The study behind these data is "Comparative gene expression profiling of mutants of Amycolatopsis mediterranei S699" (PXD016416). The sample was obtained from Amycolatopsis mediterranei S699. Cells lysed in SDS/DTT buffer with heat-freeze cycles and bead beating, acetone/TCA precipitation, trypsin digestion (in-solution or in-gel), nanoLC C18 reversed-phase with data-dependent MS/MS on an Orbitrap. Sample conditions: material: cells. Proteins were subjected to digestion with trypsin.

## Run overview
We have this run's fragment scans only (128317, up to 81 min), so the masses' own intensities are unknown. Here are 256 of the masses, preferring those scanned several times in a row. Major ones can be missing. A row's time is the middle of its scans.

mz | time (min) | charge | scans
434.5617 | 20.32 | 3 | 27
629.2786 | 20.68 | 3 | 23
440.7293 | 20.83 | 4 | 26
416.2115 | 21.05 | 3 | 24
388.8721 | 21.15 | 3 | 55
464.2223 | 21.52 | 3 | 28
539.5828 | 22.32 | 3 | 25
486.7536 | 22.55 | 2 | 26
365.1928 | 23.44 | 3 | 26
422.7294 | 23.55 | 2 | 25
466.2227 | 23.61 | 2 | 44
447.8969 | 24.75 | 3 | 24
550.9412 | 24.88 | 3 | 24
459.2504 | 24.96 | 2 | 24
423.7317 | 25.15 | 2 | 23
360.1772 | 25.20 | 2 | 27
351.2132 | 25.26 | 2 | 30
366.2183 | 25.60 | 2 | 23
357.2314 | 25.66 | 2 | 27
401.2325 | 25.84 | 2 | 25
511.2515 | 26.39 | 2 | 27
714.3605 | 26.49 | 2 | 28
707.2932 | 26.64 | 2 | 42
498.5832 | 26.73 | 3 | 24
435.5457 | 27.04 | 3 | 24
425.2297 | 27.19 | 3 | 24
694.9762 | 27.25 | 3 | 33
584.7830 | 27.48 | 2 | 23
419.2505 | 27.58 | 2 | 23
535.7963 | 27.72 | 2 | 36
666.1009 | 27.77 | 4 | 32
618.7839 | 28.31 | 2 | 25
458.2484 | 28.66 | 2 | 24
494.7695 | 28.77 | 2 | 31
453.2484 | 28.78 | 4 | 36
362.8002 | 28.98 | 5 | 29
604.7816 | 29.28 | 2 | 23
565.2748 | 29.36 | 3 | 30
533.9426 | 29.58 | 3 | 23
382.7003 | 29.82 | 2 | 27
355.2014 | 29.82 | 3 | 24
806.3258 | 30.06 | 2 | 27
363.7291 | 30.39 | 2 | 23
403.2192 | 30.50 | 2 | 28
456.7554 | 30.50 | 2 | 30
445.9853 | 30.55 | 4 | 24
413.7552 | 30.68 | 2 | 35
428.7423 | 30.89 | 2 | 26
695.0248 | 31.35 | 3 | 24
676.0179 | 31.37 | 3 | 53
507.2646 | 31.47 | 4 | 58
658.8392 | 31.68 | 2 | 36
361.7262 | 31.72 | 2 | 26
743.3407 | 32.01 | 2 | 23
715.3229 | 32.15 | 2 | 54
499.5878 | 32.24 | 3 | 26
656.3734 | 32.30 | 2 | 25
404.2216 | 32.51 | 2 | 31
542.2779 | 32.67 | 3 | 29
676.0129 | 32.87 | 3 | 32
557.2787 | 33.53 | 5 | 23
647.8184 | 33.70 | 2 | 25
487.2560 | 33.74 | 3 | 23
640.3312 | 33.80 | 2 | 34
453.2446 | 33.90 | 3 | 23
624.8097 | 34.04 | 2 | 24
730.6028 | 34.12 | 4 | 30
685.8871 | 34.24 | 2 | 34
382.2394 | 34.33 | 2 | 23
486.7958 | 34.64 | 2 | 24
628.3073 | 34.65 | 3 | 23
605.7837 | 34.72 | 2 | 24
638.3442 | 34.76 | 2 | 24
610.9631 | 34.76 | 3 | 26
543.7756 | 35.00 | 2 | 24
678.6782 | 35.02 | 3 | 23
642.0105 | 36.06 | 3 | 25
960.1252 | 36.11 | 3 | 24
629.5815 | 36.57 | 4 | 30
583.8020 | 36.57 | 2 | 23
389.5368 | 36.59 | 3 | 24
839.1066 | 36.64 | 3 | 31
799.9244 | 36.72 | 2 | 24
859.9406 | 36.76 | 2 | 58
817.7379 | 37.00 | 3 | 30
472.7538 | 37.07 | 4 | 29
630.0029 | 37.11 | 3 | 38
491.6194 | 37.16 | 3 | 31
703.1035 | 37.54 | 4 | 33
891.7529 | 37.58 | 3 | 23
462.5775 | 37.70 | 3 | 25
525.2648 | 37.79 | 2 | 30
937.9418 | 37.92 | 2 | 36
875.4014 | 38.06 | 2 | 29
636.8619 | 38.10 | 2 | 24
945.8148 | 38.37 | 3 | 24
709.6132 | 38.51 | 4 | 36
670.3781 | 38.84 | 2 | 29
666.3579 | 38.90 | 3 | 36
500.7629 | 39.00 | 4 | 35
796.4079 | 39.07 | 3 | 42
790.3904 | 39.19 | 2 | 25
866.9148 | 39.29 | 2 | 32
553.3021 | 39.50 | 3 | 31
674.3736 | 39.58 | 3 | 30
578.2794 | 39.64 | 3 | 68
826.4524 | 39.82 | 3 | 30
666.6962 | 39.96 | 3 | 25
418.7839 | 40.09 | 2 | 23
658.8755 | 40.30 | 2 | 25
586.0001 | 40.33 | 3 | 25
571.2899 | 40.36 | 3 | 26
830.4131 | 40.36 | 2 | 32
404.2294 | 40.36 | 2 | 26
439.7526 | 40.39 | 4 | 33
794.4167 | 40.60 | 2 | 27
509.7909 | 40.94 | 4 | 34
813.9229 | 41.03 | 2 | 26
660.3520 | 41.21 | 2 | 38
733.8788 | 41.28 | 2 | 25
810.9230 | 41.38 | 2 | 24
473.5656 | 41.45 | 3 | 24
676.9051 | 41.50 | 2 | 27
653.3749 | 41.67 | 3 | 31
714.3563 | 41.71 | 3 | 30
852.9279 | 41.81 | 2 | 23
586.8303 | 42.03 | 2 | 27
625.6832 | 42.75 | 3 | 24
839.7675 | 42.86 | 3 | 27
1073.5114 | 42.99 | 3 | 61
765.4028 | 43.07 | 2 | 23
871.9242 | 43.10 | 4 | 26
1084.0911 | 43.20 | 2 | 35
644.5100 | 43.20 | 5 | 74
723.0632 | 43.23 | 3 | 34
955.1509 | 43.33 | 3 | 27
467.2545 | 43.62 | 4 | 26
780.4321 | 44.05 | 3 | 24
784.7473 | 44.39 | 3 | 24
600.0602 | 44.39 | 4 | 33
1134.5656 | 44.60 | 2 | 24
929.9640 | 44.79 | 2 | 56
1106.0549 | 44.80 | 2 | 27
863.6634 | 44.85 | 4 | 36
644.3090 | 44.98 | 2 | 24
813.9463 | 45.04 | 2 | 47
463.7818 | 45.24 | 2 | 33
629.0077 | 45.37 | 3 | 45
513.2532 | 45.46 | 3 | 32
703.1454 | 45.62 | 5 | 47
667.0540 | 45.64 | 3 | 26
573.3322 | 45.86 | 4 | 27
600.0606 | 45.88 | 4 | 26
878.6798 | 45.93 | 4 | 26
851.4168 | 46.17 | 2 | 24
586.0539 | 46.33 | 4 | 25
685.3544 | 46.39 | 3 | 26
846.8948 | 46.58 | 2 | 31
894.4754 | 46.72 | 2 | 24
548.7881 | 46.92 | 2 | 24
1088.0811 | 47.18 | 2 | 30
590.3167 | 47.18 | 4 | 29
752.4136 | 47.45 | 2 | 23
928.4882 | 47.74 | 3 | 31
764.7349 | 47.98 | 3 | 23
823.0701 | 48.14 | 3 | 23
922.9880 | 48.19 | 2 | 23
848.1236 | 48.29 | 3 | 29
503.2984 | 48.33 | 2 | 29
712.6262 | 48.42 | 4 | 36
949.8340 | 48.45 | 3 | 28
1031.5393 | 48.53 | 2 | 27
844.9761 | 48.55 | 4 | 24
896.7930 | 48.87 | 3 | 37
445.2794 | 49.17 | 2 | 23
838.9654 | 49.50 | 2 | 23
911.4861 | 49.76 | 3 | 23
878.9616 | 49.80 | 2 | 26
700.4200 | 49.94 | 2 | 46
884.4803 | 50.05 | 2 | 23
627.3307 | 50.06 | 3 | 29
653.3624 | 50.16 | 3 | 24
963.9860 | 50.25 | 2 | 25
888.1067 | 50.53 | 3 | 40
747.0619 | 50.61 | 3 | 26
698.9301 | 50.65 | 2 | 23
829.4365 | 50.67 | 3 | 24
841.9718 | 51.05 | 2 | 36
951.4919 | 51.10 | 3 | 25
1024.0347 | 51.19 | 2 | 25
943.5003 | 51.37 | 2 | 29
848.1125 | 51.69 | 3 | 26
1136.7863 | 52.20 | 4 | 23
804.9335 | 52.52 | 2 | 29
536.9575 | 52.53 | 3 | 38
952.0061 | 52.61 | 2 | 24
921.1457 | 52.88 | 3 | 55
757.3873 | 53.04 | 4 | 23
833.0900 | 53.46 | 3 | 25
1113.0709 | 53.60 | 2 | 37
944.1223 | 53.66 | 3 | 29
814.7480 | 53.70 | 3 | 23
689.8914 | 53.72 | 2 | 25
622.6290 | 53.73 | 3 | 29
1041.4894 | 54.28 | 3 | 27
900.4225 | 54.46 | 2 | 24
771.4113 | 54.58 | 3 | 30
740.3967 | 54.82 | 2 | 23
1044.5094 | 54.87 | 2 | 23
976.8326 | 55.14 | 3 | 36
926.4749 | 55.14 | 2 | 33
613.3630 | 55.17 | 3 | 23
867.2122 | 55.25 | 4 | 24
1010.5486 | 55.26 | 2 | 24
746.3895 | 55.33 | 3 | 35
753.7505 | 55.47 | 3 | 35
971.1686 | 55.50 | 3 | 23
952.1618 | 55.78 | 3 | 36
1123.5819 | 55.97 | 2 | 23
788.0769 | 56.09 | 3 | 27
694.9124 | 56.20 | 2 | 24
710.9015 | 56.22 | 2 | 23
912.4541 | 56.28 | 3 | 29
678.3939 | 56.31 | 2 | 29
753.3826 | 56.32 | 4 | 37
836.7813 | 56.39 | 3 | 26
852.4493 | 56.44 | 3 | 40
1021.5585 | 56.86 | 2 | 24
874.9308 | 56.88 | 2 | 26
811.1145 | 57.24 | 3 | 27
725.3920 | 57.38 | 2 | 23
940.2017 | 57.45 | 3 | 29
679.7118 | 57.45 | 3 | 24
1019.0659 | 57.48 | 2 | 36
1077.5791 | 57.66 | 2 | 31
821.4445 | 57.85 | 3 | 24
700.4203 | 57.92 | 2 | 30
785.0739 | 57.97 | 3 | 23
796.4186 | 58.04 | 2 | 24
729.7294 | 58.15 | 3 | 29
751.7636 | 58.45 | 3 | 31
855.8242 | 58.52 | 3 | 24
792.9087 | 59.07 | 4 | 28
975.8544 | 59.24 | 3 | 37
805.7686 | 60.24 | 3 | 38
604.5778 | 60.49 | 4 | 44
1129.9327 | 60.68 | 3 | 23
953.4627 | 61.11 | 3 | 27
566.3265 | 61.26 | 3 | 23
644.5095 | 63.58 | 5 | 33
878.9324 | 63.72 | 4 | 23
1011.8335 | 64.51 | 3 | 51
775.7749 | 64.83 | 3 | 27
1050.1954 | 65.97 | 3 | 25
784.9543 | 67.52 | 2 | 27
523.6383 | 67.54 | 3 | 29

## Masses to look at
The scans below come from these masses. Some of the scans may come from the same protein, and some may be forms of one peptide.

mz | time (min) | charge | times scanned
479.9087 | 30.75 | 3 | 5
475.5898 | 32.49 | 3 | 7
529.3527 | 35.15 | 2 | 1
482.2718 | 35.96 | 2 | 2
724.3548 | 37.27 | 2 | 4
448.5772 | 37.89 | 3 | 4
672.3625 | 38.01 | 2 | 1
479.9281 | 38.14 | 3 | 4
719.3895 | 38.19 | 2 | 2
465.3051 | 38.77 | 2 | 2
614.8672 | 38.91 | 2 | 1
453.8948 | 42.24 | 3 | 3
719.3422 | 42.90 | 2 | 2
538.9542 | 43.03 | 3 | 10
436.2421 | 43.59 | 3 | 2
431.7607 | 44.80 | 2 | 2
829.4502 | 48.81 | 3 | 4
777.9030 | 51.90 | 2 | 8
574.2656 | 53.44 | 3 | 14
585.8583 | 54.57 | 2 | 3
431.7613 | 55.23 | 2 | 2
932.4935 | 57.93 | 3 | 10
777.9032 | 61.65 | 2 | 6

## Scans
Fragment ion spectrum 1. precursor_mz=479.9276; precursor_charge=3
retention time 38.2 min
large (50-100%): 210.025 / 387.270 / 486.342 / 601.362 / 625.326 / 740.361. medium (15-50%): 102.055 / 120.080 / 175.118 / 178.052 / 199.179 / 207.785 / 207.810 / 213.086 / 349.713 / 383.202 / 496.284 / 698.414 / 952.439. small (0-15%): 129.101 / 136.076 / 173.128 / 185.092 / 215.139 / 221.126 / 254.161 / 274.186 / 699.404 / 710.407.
Candidate sequences:
1. RPELEDPDVLVR, 99%
Peaks accounted for: 175.118 (y1); 274.186 (y2); 387.270 (y3); 486.342 (y4); 601.362 (y5); 698.414 (y6); 349.713 (y6(2+)); 254.161 (b2); 383.202 (b3); 496.284 (b4); 625.326 (b5); 740.361 (b6); 952.439 (b8); 185.092 (int(DP-CO)); 213.086 (int(DP)); 102.055 (Imm-E)

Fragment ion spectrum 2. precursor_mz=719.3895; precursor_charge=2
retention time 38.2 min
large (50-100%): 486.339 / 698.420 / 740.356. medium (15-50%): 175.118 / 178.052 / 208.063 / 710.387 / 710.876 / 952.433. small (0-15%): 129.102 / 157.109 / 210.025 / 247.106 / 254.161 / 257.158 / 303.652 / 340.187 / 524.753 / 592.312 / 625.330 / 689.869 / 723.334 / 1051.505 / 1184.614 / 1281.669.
Same neutral mass as scan 1, in a different charge state and at about the same time. Recurring here: scan 1's b2, b5, b6, b8, y1, y4 and y6.
Candidate sequences:
1. RPELEDPDVLVR, 99%
Peaks accounted for: 175.118 (y1); 486.339 (y4); 698.420 (y6); 1184.614 (y10); 1281.669 (y11); 254.161 (b2); 625.330 (b5); 740.356 (b6); 952.433 (b8); 1051.505 (b9); 157.109 (y1-H2O); 257.158 (y2-NH3); 723.334 (b6-NH3); 710.387 (precursor-H2O(2+)); 710.876 (precursor-NH3(2+)); 340.187 (int(PEL))

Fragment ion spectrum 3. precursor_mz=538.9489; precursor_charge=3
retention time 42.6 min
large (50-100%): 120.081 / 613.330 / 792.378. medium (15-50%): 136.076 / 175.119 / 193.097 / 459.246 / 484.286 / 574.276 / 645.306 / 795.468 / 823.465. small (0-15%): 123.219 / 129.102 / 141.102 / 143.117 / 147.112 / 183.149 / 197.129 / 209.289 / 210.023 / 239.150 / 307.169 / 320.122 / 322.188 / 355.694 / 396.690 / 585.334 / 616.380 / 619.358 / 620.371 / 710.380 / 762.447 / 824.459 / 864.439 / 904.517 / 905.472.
Candidate sequences:
1. VRLDEPIFADHFR, 99%
Peaks accounted for: 175.119 (y1); 322.188 (y2); 459.246 (y3); 574.276 (y4); 645.306 (y5); 792.378 (y6); 396.690 (y6(2+)); 484.286 (b4); 613.330 (b5); 307.169 (b5(2+)); 710.380 (b6); 355.694 (b6(2+)); 823.465 (b7); 239.150 (b2-NH3); 120.081 (b2-NH3(2+)); 585.334 (a5); 795.468 (a7)

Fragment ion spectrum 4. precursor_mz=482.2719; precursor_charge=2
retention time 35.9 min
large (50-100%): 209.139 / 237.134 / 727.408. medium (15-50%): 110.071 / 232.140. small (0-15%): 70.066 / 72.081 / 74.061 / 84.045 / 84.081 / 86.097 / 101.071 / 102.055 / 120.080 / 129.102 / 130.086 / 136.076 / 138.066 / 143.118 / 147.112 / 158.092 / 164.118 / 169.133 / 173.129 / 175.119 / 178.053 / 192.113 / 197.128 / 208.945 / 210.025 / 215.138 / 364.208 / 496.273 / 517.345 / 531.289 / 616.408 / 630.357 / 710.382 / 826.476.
Candidate sequences:
1. HVPVLADGR, 99%
Peaks accounted for: 175.119 (y1); 232.140 (y2); 531.289 (y5); 630.357 (y6); 727.408 (y7); 364.208 (y7(2+)); 826.476 (y8); 237.134 (b2); 158.092 (y1-NH3); 710.382 (y7-NH3); 209.139 (a2); 169.133 (int(VP-CO)); 197.128 (int(VP)); 496.273 (int(PVLAD)); 70.066 (Imm-P); 72.081 (Imm-V); 86.097 (Imm-L/I); 110.071 (Imm-H)

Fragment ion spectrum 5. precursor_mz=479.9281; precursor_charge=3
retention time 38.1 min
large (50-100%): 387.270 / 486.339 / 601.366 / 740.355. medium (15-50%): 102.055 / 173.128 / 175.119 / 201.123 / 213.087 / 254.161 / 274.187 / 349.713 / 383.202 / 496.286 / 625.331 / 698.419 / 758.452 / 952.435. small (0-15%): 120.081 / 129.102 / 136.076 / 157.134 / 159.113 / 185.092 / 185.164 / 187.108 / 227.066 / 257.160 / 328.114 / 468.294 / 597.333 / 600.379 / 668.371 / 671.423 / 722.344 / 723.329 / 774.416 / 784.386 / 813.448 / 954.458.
The same precursor as scan 1 and at about the same time. Recurring here: scan 1's b8, y1, y2, y3, y4, y5, y6 and y6(2+).
Candidate sequences:
1. RPELEDPDVLVR, 99%
Peaks accounted for: 175.119 (y1); 274.187 (y2); 387.270 (y3); 486.339 (y4); 601.366 (y5); 698.419 (y6); 349.713 (y6(2+)); 813.448 (y7); 254.161 (b2); 383.202 (b3); 496.286 (b4); 625.331 (b5); 740.355 (b6); 952.435 (b8); 257.160 (y2-NH3); 722.344 (b6-H2O); 723.329 (b6-NH3); 468.294 (a4); 597.333 (a5); 185.092 (int(DP-CO)); 213.087 (int(DP)); 328.114 (int(DPD)); 102.055 (Imm-E)

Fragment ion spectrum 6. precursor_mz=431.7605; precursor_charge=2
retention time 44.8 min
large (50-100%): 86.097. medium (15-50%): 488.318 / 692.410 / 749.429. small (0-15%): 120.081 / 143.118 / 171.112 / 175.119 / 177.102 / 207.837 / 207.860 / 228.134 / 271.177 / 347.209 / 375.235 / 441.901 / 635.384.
Candidate sequences:
1. LGGFLSLR, 99%
Peaks accounted for: 175.119 (y1); 375.235 (y3); 488.318 (y4); 635.384 (y5); 692.410 (y6); 749.429 (y7); 171.112 (b2); 228.134 (b3); 271.177 (y2-NH3); 143.118 (a2); 86.097 (Imm-L/I); 120.081 (Imm-F)

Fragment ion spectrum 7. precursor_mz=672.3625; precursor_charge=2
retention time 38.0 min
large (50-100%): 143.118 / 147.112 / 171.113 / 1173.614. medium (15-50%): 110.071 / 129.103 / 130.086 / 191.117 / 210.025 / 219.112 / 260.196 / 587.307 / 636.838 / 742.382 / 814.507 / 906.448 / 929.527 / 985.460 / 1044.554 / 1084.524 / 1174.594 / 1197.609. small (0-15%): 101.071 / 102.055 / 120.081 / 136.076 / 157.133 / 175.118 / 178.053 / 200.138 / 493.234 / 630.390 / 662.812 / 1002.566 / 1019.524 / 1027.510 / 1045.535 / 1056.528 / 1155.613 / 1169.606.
Candidate sequences:
1. AVEDDAIRDVIK, 99%
Peaks accounted for: 147.112 (y1); 260.196 (y2); 630.390 (y5); 814.507 (y7); 929.527 (y8); 1044.554 (y9); 1173.614 (y10); 587.307 (y10(2+)); 636.838 (y11(2+)); 171.113 (b2); 985.460 (b9); 493.234 (b9(2+)); 1084.524 (b10); 1197.609 (b11); 129.103 (y1-H2O); 130.086 (y1-NH3); 1155.613 (y10-H2O); 143.118 (a2); 1056.528 (a10); 1169.606 (a11); 102.055 (Imm-E)

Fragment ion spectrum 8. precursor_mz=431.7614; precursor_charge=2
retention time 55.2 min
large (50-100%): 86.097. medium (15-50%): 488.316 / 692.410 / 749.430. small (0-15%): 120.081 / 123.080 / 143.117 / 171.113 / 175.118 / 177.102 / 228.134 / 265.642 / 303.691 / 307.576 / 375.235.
Same precursor as scan 6, but 10 min later. Recurring here: scan 6's b2, b3, y1, y3, y4, y6 and y7.
Candidate sequences:
1. LGGFLSLR, 99%
Peaks accounted for: 175.118 (y1); 375.235 (y3); 488.316 (y4); 692.410 (y6); 749.430 (y7); 171.113 (b2); 228.134 (b3); 143.117 (a2); 86.097 (Imm-L/I); 120.081 (Imm-F)

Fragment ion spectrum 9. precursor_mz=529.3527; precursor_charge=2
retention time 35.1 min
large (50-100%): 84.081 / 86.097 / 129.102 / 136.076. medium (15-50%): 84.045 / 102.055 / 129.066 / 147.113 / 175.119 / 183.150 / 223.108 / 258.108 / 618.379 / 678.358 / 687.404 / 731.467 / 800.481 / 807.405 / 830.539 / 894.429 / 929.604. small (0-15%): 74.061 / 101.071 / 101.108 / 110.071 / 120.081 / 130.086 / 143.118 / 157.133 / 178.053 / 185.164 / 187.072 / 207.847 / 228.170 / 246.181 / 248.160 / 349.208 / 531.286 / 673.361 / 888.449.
Candidate sequences:
1. KVVLGLVTTK, 99%
Peaks accounted for: 147.113 (y1); 248.160 (y2); 349.208 (y3); 618.379 (y6); 731.467 (y7); 830.539 (y8); 929.604 (y9); 228.170 (b2); 129.102 (y1-H2O); 130.086 (y1-NH3); 101.108 (a1); 74.061 (Imm-T); 84.081 (Imm-K-NH3); 86.097 (Imm-L/I)
Further peaks fit a co-eluting peptide: YSEFENLR/2 at m/z 529.25, with 175.119 (y1); 531.286 (y4); 678.358 (y5); 807.405 (y6); 894.429 (y7)

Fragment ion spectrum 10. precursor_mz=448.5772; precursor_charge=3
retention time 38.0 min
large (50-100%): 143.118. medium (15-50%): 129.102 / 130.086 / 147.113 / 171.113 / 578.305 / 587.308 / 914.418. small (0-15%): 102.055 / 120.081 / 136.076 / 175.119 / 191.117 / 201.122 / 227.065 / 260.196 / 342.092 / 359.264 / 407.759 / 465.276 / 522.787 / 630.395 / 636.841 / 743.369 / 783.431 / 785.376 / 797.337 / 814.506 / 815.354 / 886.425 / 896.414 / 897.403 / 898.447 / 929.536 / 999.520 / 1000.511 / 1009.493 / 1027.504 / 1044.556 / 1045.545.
The same neutral mass as scan 7, at another charge and at about the same time. The peaks in common include scan 7's y1, y2, y5, y7, y8, y9, y10(2+) and y11(2+).
Candidate sequences:
1. AVEDDAIRDVIK, 99%
Peaks accounted for: 147.113 (y1); 260.196 (y2); 359.264 (y3); 630.395 (y5); 814.506 (y7); 407.759 (y7(2+)); 929.536 (y8); 465.276 (y8(2+)); 1044.556 (y9); 522.787 (y9(2+)); 587.308 (y10(2+)); 636.841 (y11(2+)); 171.113 (b2); 129.102 (y1-H2O); 130.086 (y1-NH3); 578.305 (y10-H2O(2+)); 143.118 (a2); 102.055 (Imm-E)

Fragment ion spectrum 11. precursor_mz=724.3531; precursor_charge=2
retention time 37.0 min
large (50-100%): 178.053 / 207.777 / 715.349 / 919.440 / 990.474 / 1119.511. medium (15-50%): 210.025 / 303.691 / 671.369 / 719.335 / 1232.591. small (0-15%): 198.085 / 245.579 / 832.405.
Candidate sequences:
1. LVDEFDLDTAPGR, 85%
Peaks accounted for: 719.335 (b6); 832.405 (b7); 1119.511 (b10); 715.349 (precursor-H2O(2+))

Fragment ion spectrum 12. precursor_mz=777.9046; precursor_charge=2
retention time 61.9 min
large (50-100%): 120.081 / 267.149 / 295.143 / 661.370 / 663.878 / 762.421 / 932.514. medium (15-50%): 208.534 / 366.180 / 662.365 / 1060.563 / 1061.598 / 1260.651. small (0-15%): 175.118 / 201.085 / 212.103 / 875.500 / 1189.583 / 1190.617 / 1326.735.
Candidate sequences:
1. FFAEQGLTPEFLR, 99%
Peaks accounted for: 175.118 (y1); 661.370 (y5); 762.421 (y6); 875.500 (y7); 932.514 (y8); 1060.563 (y9); 1260.651 (y11); 295.143 (b2); 366.180 (b3); 267.149 (a2); 201.085 (int(AE)); 120.081 (Imm-F)

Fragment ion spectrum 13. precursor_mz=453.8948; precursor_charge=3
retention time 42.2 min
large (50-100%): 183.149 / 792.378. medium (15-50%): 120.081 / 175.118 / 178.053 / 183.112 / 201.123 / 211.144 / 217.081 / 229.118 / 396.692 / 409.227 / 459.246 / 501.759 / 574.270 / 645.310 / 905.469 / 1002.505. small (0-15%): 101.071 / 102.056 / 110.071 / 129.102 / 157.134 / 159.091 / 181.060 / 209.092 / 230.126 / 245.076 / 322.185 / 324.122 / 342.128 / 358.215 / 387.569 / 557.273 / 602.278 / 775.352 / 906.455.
Against scan 3, the neutral mass is about 255.16 Da lighter. The peaks in common include scan 3's y1, y2, y3, y4, y5, y6 and y6(2+). Moved by the same mass: scan 3's b4 to 229.118 (b2 here).
Candidate sequences:
1. LDEPIFADHFR, 99%
Peaks accounted for: 175.118 (y1); 322.185 (y2); 459.246 (y3); 230.126 (y3(2+)); 574.270 (y4); 645.310 (y5); 792.378 (y6); 396.692 (y6(2+)); 905.469 (y7); 1002.505 (y8); 501.759 (y8(2+)); 229.118 (b2); 775.352 (y6-NH3); 557.273 (y9-H2O(2+)); 201.123 (a2); 183.149 (int(PI-CO)); 211.144 (int(PI)); 217.081 (int(DE-CO)); 245.076 (int(DE)); 342.128 (int(DEP)); 102.056 (Imm-E); 110.071 (Imm-H); 120.081 (Imm-F)

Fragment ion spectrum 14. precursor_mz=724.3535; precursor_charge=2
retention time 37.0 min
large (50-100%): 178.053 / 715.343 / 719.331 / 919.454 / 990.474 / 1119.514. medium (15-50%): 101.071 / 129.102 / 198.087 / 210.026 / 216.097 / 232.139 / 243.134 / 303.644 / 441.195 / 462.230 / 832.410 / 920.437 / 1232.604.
Same precursor as scan 11 and at about the same time. The peaks in common include that scan's b6, b7 and b10.
Candidate sequences:
1. LVDEFDLDTAPGR, 80%
Peaks accounted for: 232.139 (y2); 719.331 (b6); 832.410 (b7); 1119.514 (b10); 715.343 (precursor-H2O(2+))

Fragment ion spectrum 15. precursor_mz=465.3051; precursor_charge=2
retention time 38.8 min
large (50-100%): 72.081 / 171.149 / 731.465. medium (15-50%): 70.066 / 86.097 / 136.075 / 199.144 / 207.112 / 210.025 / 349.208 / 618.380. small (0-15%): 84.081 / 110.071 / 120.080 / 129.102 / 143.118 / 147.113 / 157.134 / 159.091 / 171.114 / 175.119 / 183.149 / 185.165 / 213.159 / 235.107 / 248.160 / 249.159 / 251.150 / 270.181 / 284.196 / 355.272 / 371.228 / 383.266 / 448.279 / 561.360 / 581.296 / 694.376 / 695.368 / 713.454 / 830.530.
Against scan 9, this peptide measures about 128.10 Da lighter. Recurring here: scan 9's y1, y2, y3, y6, y7 and y8.
Candidate sequences:
1. VVLGLVTTK, 99%
Peaks accounted for: 147.113 (y1); 248.160 (y2); 349.208 (y3); 448.279 (y4); 561.360 (y5); 618.380 (y6); 731.465 (y7); 830.530 (y8); 199.144 (b2); 129.102 (y1-H2O); 713.454 (y7-H2O); 171.149 (a2); 143.118 (int(LG-CO)); 171.114 (int(LG)); 185.165 (int(VL-CO)); 213.159 (int(VL)); 270.181 (int(VLG)); 284.196 (int(LGL)); 371.228 (int(GLVT)); 383.266 (int(VLGL)); 72.081 (Imm-V); 84.081 (Imm-K-NH3); 86.097 (Imm-L/I)

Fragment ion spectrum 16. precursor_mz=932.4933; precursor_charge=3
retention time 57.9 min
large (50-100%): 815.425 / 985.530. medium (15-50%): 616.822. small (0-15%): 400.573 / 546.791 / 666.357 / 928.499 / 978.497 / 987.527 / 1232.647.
Candidate sequences:
1. EVSQHQVGLLASVFDSLGLPEDVVTR, 60%
Peaks accounted for: 815.425 (y7); 928.499 (y8); 985.530 (y9); 978.497 (b9); 1232.647 (b12-NH3); 616.822 (b12-NH3(2+)); 666.357 (b13-NH3(2+))

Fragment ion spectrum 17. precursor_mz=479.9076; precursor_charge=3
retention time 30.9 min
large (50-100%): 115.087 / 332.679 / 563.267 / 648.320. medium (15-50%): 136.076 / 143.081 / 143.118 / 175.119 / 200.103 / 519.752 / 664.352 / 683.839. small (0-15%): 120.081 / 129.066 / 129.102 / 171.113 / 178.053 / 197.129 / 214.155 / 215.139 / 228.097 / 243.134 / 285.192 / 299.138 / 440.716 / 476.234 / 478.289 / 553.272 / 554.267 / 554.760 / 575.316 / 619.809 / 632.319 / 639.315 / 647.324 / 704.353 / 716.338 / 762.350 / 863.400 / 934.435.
Candidate sequences:
1. AAGLSSATDGEFRR, 99%
Peaks accounted for: 175.119 (y1); 478.289 (y3); 664.352 (y5); 332.679 (y5(2+)); 440.716 (y7(2+)); 476.234 (y8(2+)); 519.752 (y9(2+)); 563.267 (y10(2+)); 619.809 (y11(2+)); 648.320 (y12(2+)); 683.839 (y13(2+)); 143.081 (b2); 200.103 (b3); 647.324 (y5-NH3); 762.350 (y6-NH3); 863.400 (y7-NH3); 934.435 (y8-NH3); 554.267 (y10-H2O(2+)); 639.315 (y12-H2O(2+)); 115.087 (a2); 129.066 (int(AG)); 143.118 (int(GL-CO)); 171.113 (int(GL)); 120.081 (Imm-F)

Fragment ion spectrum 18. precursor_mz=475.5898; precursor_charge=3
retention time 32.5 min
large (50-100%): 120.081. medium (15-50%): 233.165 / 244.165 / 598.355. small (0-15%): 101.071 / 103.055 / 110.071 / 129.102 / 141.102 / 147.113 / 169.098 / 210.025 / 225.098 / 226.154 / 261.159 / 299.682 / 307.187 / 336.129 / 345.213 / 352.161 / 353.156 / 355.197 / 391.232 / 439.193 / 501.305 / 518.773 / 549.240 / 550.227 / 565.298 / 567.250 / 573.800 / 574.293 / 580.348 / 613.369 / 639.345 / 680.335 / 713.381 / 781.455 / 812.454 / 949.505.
Candidate sequences:
1. FLQSHVDPGVTPK, 99%
Peaks accounted for: 147.113 (y1); 244.165 (y2); 345.213 (y3); 501.305 (y5); 598.355 (y6); 299.682 (y6(2+)); 713.381 (y7); 812.454 (y8); 949.505 (y9); 518.773 (y10(2+)); 639.345 (y12(2+)); 261.159 (b2); 129.102 (y1-H2O); 226.154 (y2-H2O); 580.348 (y6-H2O); 573.800 (y11-H2O(2+)); 574.293 (y11-NH3(2+)); 233.165 (a2); 225.098 (int(SH)); 352.161 (int(HVD)); 353.156 (int(QSH)); 355.197 (int(PGVT)); 439.193 (int(SHVD)); 101.071 (Imm-Q); 110.071 (Imm-H); 120.081 (Imm-F)

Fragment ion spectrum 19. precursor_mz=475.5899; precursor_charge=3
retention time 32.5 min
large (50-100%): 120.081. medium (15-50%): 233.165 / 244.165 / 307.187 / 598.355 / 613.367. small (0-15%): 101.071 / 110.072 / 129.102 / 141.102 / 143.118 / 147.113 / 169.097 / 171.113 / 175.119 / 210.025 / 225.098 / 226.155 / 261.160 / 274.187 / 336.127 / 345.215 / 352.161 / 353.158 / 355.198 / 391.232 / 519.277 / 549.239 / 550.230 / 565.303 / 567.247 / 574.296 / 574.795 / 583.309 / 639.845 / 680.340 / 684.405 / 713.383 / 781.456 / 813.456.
The same precursor as scan 18 and at about the same time. The peaks in common include that scan's b2, y1, y2, y3, y6 and y7.
Candidate sequences:
1. FLQSHVDPGVTPK, 99%
Peaks accounted for: 147.113 (y1); 244.165 (y2); 345.215 (y3); 598.355 (y6); 713.383 (y7); 261.160 (b2); 129.102 (y1-H2O); 226.155 (y2-H2O); 574.296 (y11-NH3(2+)); 233.165 (a2); 225.098 (int(SH)); 352.161 (int(HVD)); 353.158 (int(QSH)); 355.198 (int(PGVT)); 101.071 (Imm-Q); 110.072 (Imm-H); 120.081 (Imm-F); 574.795 (y11-NH3(2+) isotope)

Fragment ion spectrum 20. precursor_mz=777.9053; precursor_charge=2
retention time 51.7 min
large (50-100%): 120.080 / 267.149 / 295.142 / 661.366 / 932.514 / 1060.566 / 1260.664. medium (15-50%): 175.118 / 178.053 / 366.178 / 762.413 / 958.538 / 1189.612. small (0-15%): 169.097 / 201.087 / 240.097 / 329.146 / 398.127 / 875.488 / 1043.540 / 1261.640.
Same precursor as scan 12, but 10 min earlier. The peaks in common include scan 12's b3, y1, y5, y6, y7, y8, y9 and y11.
Candidate sequences:
1. FFAEQGLTPEFLR, 99%
Peaks accounted for: 175.118 (y1); 661.366 (y5); 762.413 (y6); 875.488 (y7); 932.514 (y8); 1060.566 (y9); 1189.612 (y10); 1260.664 (y11); 295.142 (b2); 366.178 (b3); 1043.540 (y9-NH3); 267.149 (a2); 201.087 (int(AE)); 329.146 (int(AEQ)); 120.080 (Imm-F)

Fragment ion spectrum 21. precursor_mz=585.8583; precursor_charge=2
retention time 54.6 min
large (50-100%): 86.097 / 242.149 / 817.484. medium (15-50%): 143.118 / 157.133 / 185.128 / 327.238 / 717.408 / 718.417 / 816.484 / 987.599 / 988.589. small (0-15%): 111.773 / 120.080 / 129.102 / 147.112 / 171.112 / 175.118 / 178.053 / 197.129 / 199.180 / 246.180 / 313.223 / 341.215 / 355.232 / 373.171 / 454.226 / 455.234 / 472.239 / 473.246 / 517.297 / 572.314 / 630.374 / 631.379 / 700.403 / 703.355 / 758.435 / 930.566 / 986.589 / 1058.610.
Candidate sequences:
1. LAGIVSIGDVVK, 99%
Peaks accounted for: 147.112 (y1); 246.180 (y2); 517.297 (y5); 630.374 (y6); 717.408 (y7); 816.484 (y8); 986.589 (y10); 185.128 (b2); 242.149 (b3); 355.232 (b4); 129.102 (y1-H2O); 327.238 (y3-H2O); 157.133 (a2); 143.118 (int(GI-CO)); 171.112 (int(GI)); 341.215 (int(AGIV)); 373.171 (int(SIGD)); 86.097 (Imm-L/I)

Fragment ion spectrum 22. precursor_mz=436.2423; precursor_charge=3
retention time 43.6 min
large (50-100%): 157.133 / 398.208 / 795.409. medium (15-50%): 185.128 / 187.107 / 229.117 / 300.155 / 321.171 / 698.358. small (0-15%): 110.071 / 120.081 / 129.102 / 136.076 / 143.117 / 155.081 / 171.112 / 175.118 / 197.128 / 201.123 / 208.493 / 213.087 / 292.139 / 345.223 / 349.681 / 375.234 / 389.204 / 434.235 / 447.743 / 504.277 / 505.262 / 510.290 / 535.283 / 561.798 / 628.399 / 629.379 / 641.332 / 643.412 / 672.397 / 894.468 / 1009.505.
Candidate sequences: unassigned

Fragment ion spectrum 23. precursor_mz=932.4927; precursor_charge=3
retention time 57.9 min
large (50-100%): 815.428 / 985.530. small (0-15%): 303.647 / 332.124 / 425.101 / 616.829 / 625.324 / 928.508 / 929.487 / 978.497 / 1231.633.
Candidate sequences:
1. EVSQHQVGLLASVFDSLGLPEDVVTR, 60%
Peaks accounted for: 815.428 (y7); 928.508 (y8); 985.530 (y9); 978.497 (b9); 625.324 (b12(2+)); 1231.633 (b12-H2O)

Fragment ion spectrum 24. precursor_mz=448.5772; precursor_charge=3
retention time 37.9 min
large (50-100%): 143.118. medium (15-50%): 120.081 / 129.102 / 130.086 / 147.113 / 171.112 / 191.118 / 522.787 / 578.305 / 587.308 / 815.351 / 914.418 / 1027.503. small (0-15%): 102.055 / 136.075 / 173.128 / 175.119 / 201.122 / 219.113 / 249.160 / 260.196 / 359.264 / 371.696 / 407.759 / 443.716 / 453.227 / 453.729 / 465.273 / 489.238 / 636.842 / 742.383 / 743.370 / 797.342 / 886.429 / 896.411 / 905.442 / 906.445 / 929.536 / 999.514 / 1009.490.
Same precursor as scan 10 and at about the same time. The peaks in common include scan 10's y2, y3, y7(2+), y8, y8(2+), y9(2+), y10(2+) and y11(2+).
Candidate sequences:
1. AVEDDAIRDVIK, 99%
Peaks accounted for: 147.113 (y1); 260.196 (y2); 359.264 (y3); 407.759 (y7(2+)); 929.536 (y8); 465.273 (y8(2+)); 522.787 (y9(2+)); 587.308 (y10(2+)); 636.842 (y11(2+)); 171.112 (b2); 129.102 (y1-H2O); 130.086 (y1-NH3); 578.305 (y10-H2O(2+)); 143.118 (a2); 102.055 (Imm-E)

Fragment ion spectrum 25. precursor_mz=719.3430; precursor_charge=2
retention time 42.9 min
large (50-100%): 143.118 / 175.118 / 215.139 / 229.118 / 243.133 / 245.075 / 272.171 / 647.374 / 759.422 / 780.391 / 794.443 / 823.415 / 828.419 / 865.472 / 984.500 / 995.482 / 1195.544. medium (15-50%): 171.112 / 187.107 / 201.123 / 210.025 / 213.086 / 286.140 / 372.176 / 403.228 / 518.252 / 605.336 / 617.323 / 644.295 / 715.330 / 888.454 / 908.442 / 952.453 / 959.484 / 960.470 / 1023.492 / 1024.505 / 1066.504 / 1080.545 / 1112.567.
Candidate sequences:
1. IEEASQYVDIDR, 90%
Peaks accounted for: 175.118 (y1); 403.228 (y3); 518.252 (y4); 617.323 (y5); 780.391 (y6); 908.442 (y7); 995.482 (y8); 1066.504 (y9); 1195.544 (y10); 243.133 (b2); 372.176 (b3); 215.139 (a2)

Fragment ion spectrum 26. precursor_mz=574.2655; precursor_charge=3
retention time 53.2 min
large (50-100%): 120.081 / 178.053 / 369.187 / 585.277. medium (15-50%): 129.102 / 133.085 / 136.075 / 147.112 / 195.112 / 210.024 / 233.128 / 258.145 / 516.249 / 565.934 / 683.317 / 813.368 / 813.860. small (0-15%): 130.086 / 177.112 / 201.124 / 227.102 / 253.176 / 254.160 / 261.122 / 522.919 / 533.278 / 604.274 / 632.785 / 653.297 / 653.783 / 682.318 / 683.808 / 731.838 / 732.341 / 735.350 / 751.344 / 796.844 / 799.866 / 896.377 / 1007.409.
Candidate sequences: none found

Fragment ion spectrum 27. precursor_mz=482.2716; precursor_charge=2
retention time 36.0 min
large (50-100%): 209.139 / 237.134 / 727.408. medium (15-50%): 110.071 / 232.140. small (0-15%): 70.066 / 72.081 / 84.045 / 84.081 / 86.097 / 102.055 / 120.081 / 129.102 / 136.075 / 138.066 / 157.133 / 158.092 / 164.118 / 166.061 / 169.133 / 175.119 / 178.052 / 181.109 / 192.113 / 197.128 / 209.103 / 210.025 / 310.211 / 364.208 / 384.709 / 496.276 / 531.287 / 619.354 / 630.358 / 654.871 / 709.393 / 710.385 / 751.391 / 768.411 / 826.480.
Same precursor as scan 4 and at about the same time. Shared peaks include scan 4's b2, y1, y2, y5, y6, y7, y7(2+) and y8.
Candidate sequences:
1. HVPVLADGR, 99%
Peaks accounted for: 175.119 (y1); 232.140 (y2); 531.287 (y5); 630.358 (y6); 727.408 (y7); 364.208 (y7(2+)); 826.480 (y8); 237.134 (b2); 158.092 (y1-NH3); 709.393 (y7-H2O); 710.385 (y7-NH3); 209.139 (a2); 169.133 (int(VP-CO)); 197.128 (int(VP)); 310.211 (int(PVL)); 496.276 (int(PVLAD)); 70.066 (Imm-P); 72.081 (Imm-V); 86.097 (Imm-L/I); 110.071 (Imm-H)

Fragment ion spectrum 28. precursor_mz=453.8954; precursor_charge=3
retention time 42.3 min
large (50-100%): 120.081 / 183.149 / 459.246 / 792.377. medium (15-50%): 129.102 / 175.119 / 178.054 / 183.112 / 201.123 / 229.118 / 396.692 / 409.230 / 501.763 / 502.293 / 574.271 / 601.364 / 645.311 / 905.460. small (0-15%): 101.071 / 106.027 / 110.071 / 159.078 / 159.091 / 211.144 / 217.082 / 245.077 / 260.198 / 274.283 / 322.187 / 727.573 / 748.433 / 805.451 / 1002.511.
The same precursor as scan 13 and at about the same time. Recurring here: that scan's y3, y4, y5, y6, y6(2+), y7, y8 and y8(2+).
Candidate sequences:
1. LDEPIFADHFR, 99%
Peaks accounted for: 175.119 (y1); 322.187 (y2); 459.246 (y3); 574.271 (y4); 645.311 (y5); 792.377 (y6); 396.692 (y6(2+)); 905.460 (y7); 1002.511 (y8); 501.763 (y8(2+)); 229.118 (b2); 201.123 (a2); 183.149 (int(PI-CO)); 211.144 (int(PI)); 217.082 (int(DE-CO)); 245.077 (int(DE)); 110.071 (Imm-H); 120.081 (Imm-F)

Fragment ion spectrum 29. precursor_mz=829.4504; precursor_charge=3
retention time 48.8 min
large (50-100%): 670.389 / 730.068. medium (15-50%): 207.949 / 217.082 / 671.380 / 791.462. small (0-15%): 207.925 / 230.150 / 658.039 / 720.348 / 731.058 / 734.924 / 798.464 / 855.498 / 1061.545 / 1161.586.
Candidate sequences: unassigned

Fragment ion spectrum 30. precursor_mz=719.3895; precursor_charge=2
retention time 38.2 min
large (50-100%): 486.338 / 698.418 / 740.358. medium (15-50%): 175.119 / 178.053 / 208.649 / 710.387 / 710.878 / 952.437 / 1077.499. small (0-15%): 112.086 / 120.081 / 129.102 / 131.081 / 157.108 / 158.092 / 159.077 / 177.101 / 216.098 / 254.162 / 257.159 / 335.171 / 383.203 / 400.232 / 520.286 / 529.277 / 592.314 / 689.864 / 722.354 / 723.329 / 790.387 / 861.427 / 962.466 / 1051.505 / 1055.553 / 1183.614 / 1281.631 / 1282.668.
The same precursor as scan 2 and at about the same time. Recurring here: that scan's b2, b6, b8, b9, y1, y4 and y6.
Candidate sequences:
1. RPELEDPDVLVR, 99%
Peaks accounted for: 175.119 (y1); 486.338 (y4); 698.418 (y6); 254.162 (b2); 383.203 (b3); 740.358 (b6); 952.437 (b8); 1051.505 (b9); 157.108 (y1-H2O); 158.092 (y1-NH3); 257.159 (y2-NH3); 722.354 (b6-H2O); 723.329 (b6-NH3); 710.387 (precursor-H2O(2+)); 710.878 (precursor-NH3(2+)); 112.086 (Imm-R-NH3)
Further peaks fit a co-eluting peptide: SAGFDTANFEGPAR/2 at m/z 720.33, with 159.077 (b2); 216.098 (b3); 400.232 (y4); 790.387 (y7); 962.466 (y9); 1077.499 (y10)

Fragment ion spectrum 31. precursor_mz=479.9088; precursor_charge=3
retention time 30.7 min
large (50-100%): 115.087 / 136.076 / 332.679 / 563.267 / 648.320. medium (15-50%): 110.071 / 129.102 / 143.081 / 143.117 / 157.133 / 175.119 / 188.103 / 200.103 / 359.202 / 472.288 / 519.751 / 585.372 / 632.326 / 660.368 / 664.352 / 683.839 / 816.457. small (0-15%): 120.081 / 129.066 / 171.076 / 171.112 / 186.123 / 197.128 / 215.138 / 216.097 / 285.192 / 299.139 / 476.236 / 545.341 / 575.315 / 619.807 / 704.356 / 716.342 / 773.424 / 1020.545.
Same precursor as scan 17 and at about the same time. The peaks in common include that scan's y5, y5(2+), y8(2+), y9(2+), y10(2+), y11(2+), y12(2+) and y13(2+).
Candidate sequences:
1. AAGLSSATDGEFRR, 99%
Peaks accounted for: 175.119 (y1); 664.352 (y5); 332.679 (y5(2+)); 476.236 (y8(2+)); 519.751 (y9(2+)); 563.267 (y10(2+)); 619.807 (y11(2+)); 648.320 (y12(2+)); 683.839 (y13(2+)); 143.081 (b2); 200.103 (b3); 115.087 (a2); 129.066 (int(AG)); 143.117 (int(GL-CO)); 171.112 (int(GL)); 120.081 (Imm-F)

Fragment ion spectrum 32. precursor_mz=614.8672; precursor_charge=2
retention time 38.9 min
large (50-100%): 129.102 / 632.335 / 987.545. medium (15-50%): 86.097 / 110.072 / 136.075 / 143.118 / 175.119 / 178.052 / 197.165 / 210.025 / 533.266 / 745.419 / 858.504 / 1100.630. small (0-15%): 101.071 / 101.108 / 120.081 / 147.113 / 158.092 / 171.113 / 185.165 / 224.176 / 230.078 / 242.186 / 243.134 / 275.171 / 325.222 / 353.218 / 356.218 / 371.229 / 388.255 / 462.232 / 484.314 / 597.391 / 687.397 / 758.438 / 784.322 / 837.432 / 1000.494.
Candidate sequences:
1. KLELLVATADR, 99%
Peaks accounted for: 175.119 (y1); 462.232 (y4); 533.266 (y5); 632.335 (y6); 745.419 (y7); 858.504 (y8); 987.545 (y9); 1100.630 (y10); 242.186 (b2); 371.229 (b3); 484.314 (b4); 597.391 (b5); 158.092 (y1-NH3); 224.176 (b2-H2O); 353.218 (b3-H2O); 101.108 (a1); 143.118 (int(VA-CO)); 171.113 (int(VA)); 243.134 (int(LE)); 356.218 (int(LEL)); 86.097 (Imm-L/I)

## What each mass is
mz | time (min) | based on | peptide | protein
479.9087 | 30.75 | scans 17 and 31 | AAGLSSATDGEFRR | 5-methyltetrahydropteroyltriglutamate-homocysteine S-methyltransferase (A0A9R0NQR9)
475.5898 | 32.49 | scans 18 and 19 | FLQSHVDPGVTPK | 5-methyltetrahydropteroyltriglutamate-homocysteine S-methyltransferase (A0A9R0NQR9)
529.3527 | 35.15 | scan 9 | KVVLGLVTTK | 5-methyltetrahydropteroyltriglutamate-homocysteine S-methyltransferase (A0A9R0NQR9)
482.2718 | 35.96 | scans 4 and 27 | HVPVLADGR | Signal transduction protein (A0A9R0NUJ1)
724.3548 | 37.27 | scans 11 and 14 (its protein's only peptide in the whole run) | LVDEFDLDTAPGR | Anti-sigma regulatory factor, serine/threonine protein kinase (A0A9R0NVU4) (rests on one peptide)
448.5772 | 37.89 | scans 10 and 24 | AVEDDAIRDVIK | 5-methyltetrahydropteroyltriglutamate-homocysteine S-methyltransferase (A0A9R0NQR9)
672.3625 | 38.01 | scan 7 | AVEDDAIRDVIK | 5-methyltetrahydropteroyltriglutamate-homocysteine S-methyltransferase (A0A9R0NQR9)
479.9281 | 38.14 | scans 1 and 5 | RPELEDPDVLVR | 5-methyltetrahydropteroyltriglutamate-homocysteine S-methyltransferase (A0A9R0NQR9)
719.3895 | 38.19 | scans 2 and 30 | RPELEDPDVLVR | 5-methyltetrahydropteroyltriglutamate-homocysteine S-methyltransferase (A0A9R0NQR9)
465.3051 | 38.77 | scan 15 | VVLGLVTTK | 5-methyltetrahydropteroyltriglutamate-homocysteine S-methyltransferase (A0A9R0NQR9)
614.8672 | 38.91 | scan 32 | KLELLVATADR | 5-methyltetrahydropteroyltriglutamate-homocysteine S-methyltransferase (A0A9R0NQR9)
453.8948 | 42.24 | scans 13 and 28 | LDEPIFADHFR | 5-methyltetrahydropteroyltriglutamate-homocysteine S-methyltransferase (A0A9R0NQR9)
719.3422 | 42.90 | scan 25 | IEEASQYVDIDR | 5-methyltetrahydropteroyltriglutamate-homocysteine S-methyltransferase (A0A9R0NQR9)
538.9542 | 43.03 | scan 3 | VRLDEPIFADHFR | 5-methyltetrahydropteroyltriglutamate-homocysteine S-methyltransferase (A0A9R0NQR9)
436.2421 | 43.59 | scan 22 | no label | -
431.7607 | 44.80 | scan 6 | LGGFLSLR | Kynureninase (A0A9R0P3I3)
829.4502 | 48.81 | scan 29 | no label | -
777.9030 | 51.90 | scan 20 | FFAEQGLTPEFLR | Kynureninase (A0A9R0P3I3)
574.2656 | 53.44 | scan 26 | no label | -
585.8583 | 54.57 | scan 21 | LAGIVSIGDVVK | Signal transduction protein (A0A9R0NUJ1)
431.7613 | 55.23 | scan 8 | LGGFLSLR | Kynureninase (A0A9R0P3I3)
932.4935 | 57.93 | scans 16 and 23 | EVSQHQVGLLASVFDSLGLPEDVVTR (uncertain) | Kynureninase (A0A9R0P3I3), if the peptide is right
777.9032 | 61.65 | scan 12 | FFAEQGLTPEFLR | Kynureninase (A0A9R0P3I3)

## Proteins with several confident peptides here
- Scans 1, 2, 3, 5, 7, 9, 10, 13, 15, 17, 18, 19, 24, 25, 28, 30, 31 and 32: 10 peptides of 5-methyltetrahydropteroyltriglutamate-homocysteine S-methyltransferase (RAM_01990, A0A9R0NQR9). These scans cover residues 38-49, 53-66, 111-136, 296-317, 319-330 and 356-366 of its 371 residues.
- Scans 4, 21 and 27: 2 peptides of Signal transduction protein (RAM_12235, A0A9R0NUJ1). These scans cover residues 103-123 of its 143 residues.
- Scans 6, 8, 12 and 20: 2 peptides of Kynureninase (RAM_35725, A0A9R0P3I3). These scans cover residues 292-304 and 339-346 of its 397 residues. Scans 16 and 23 may belong here too.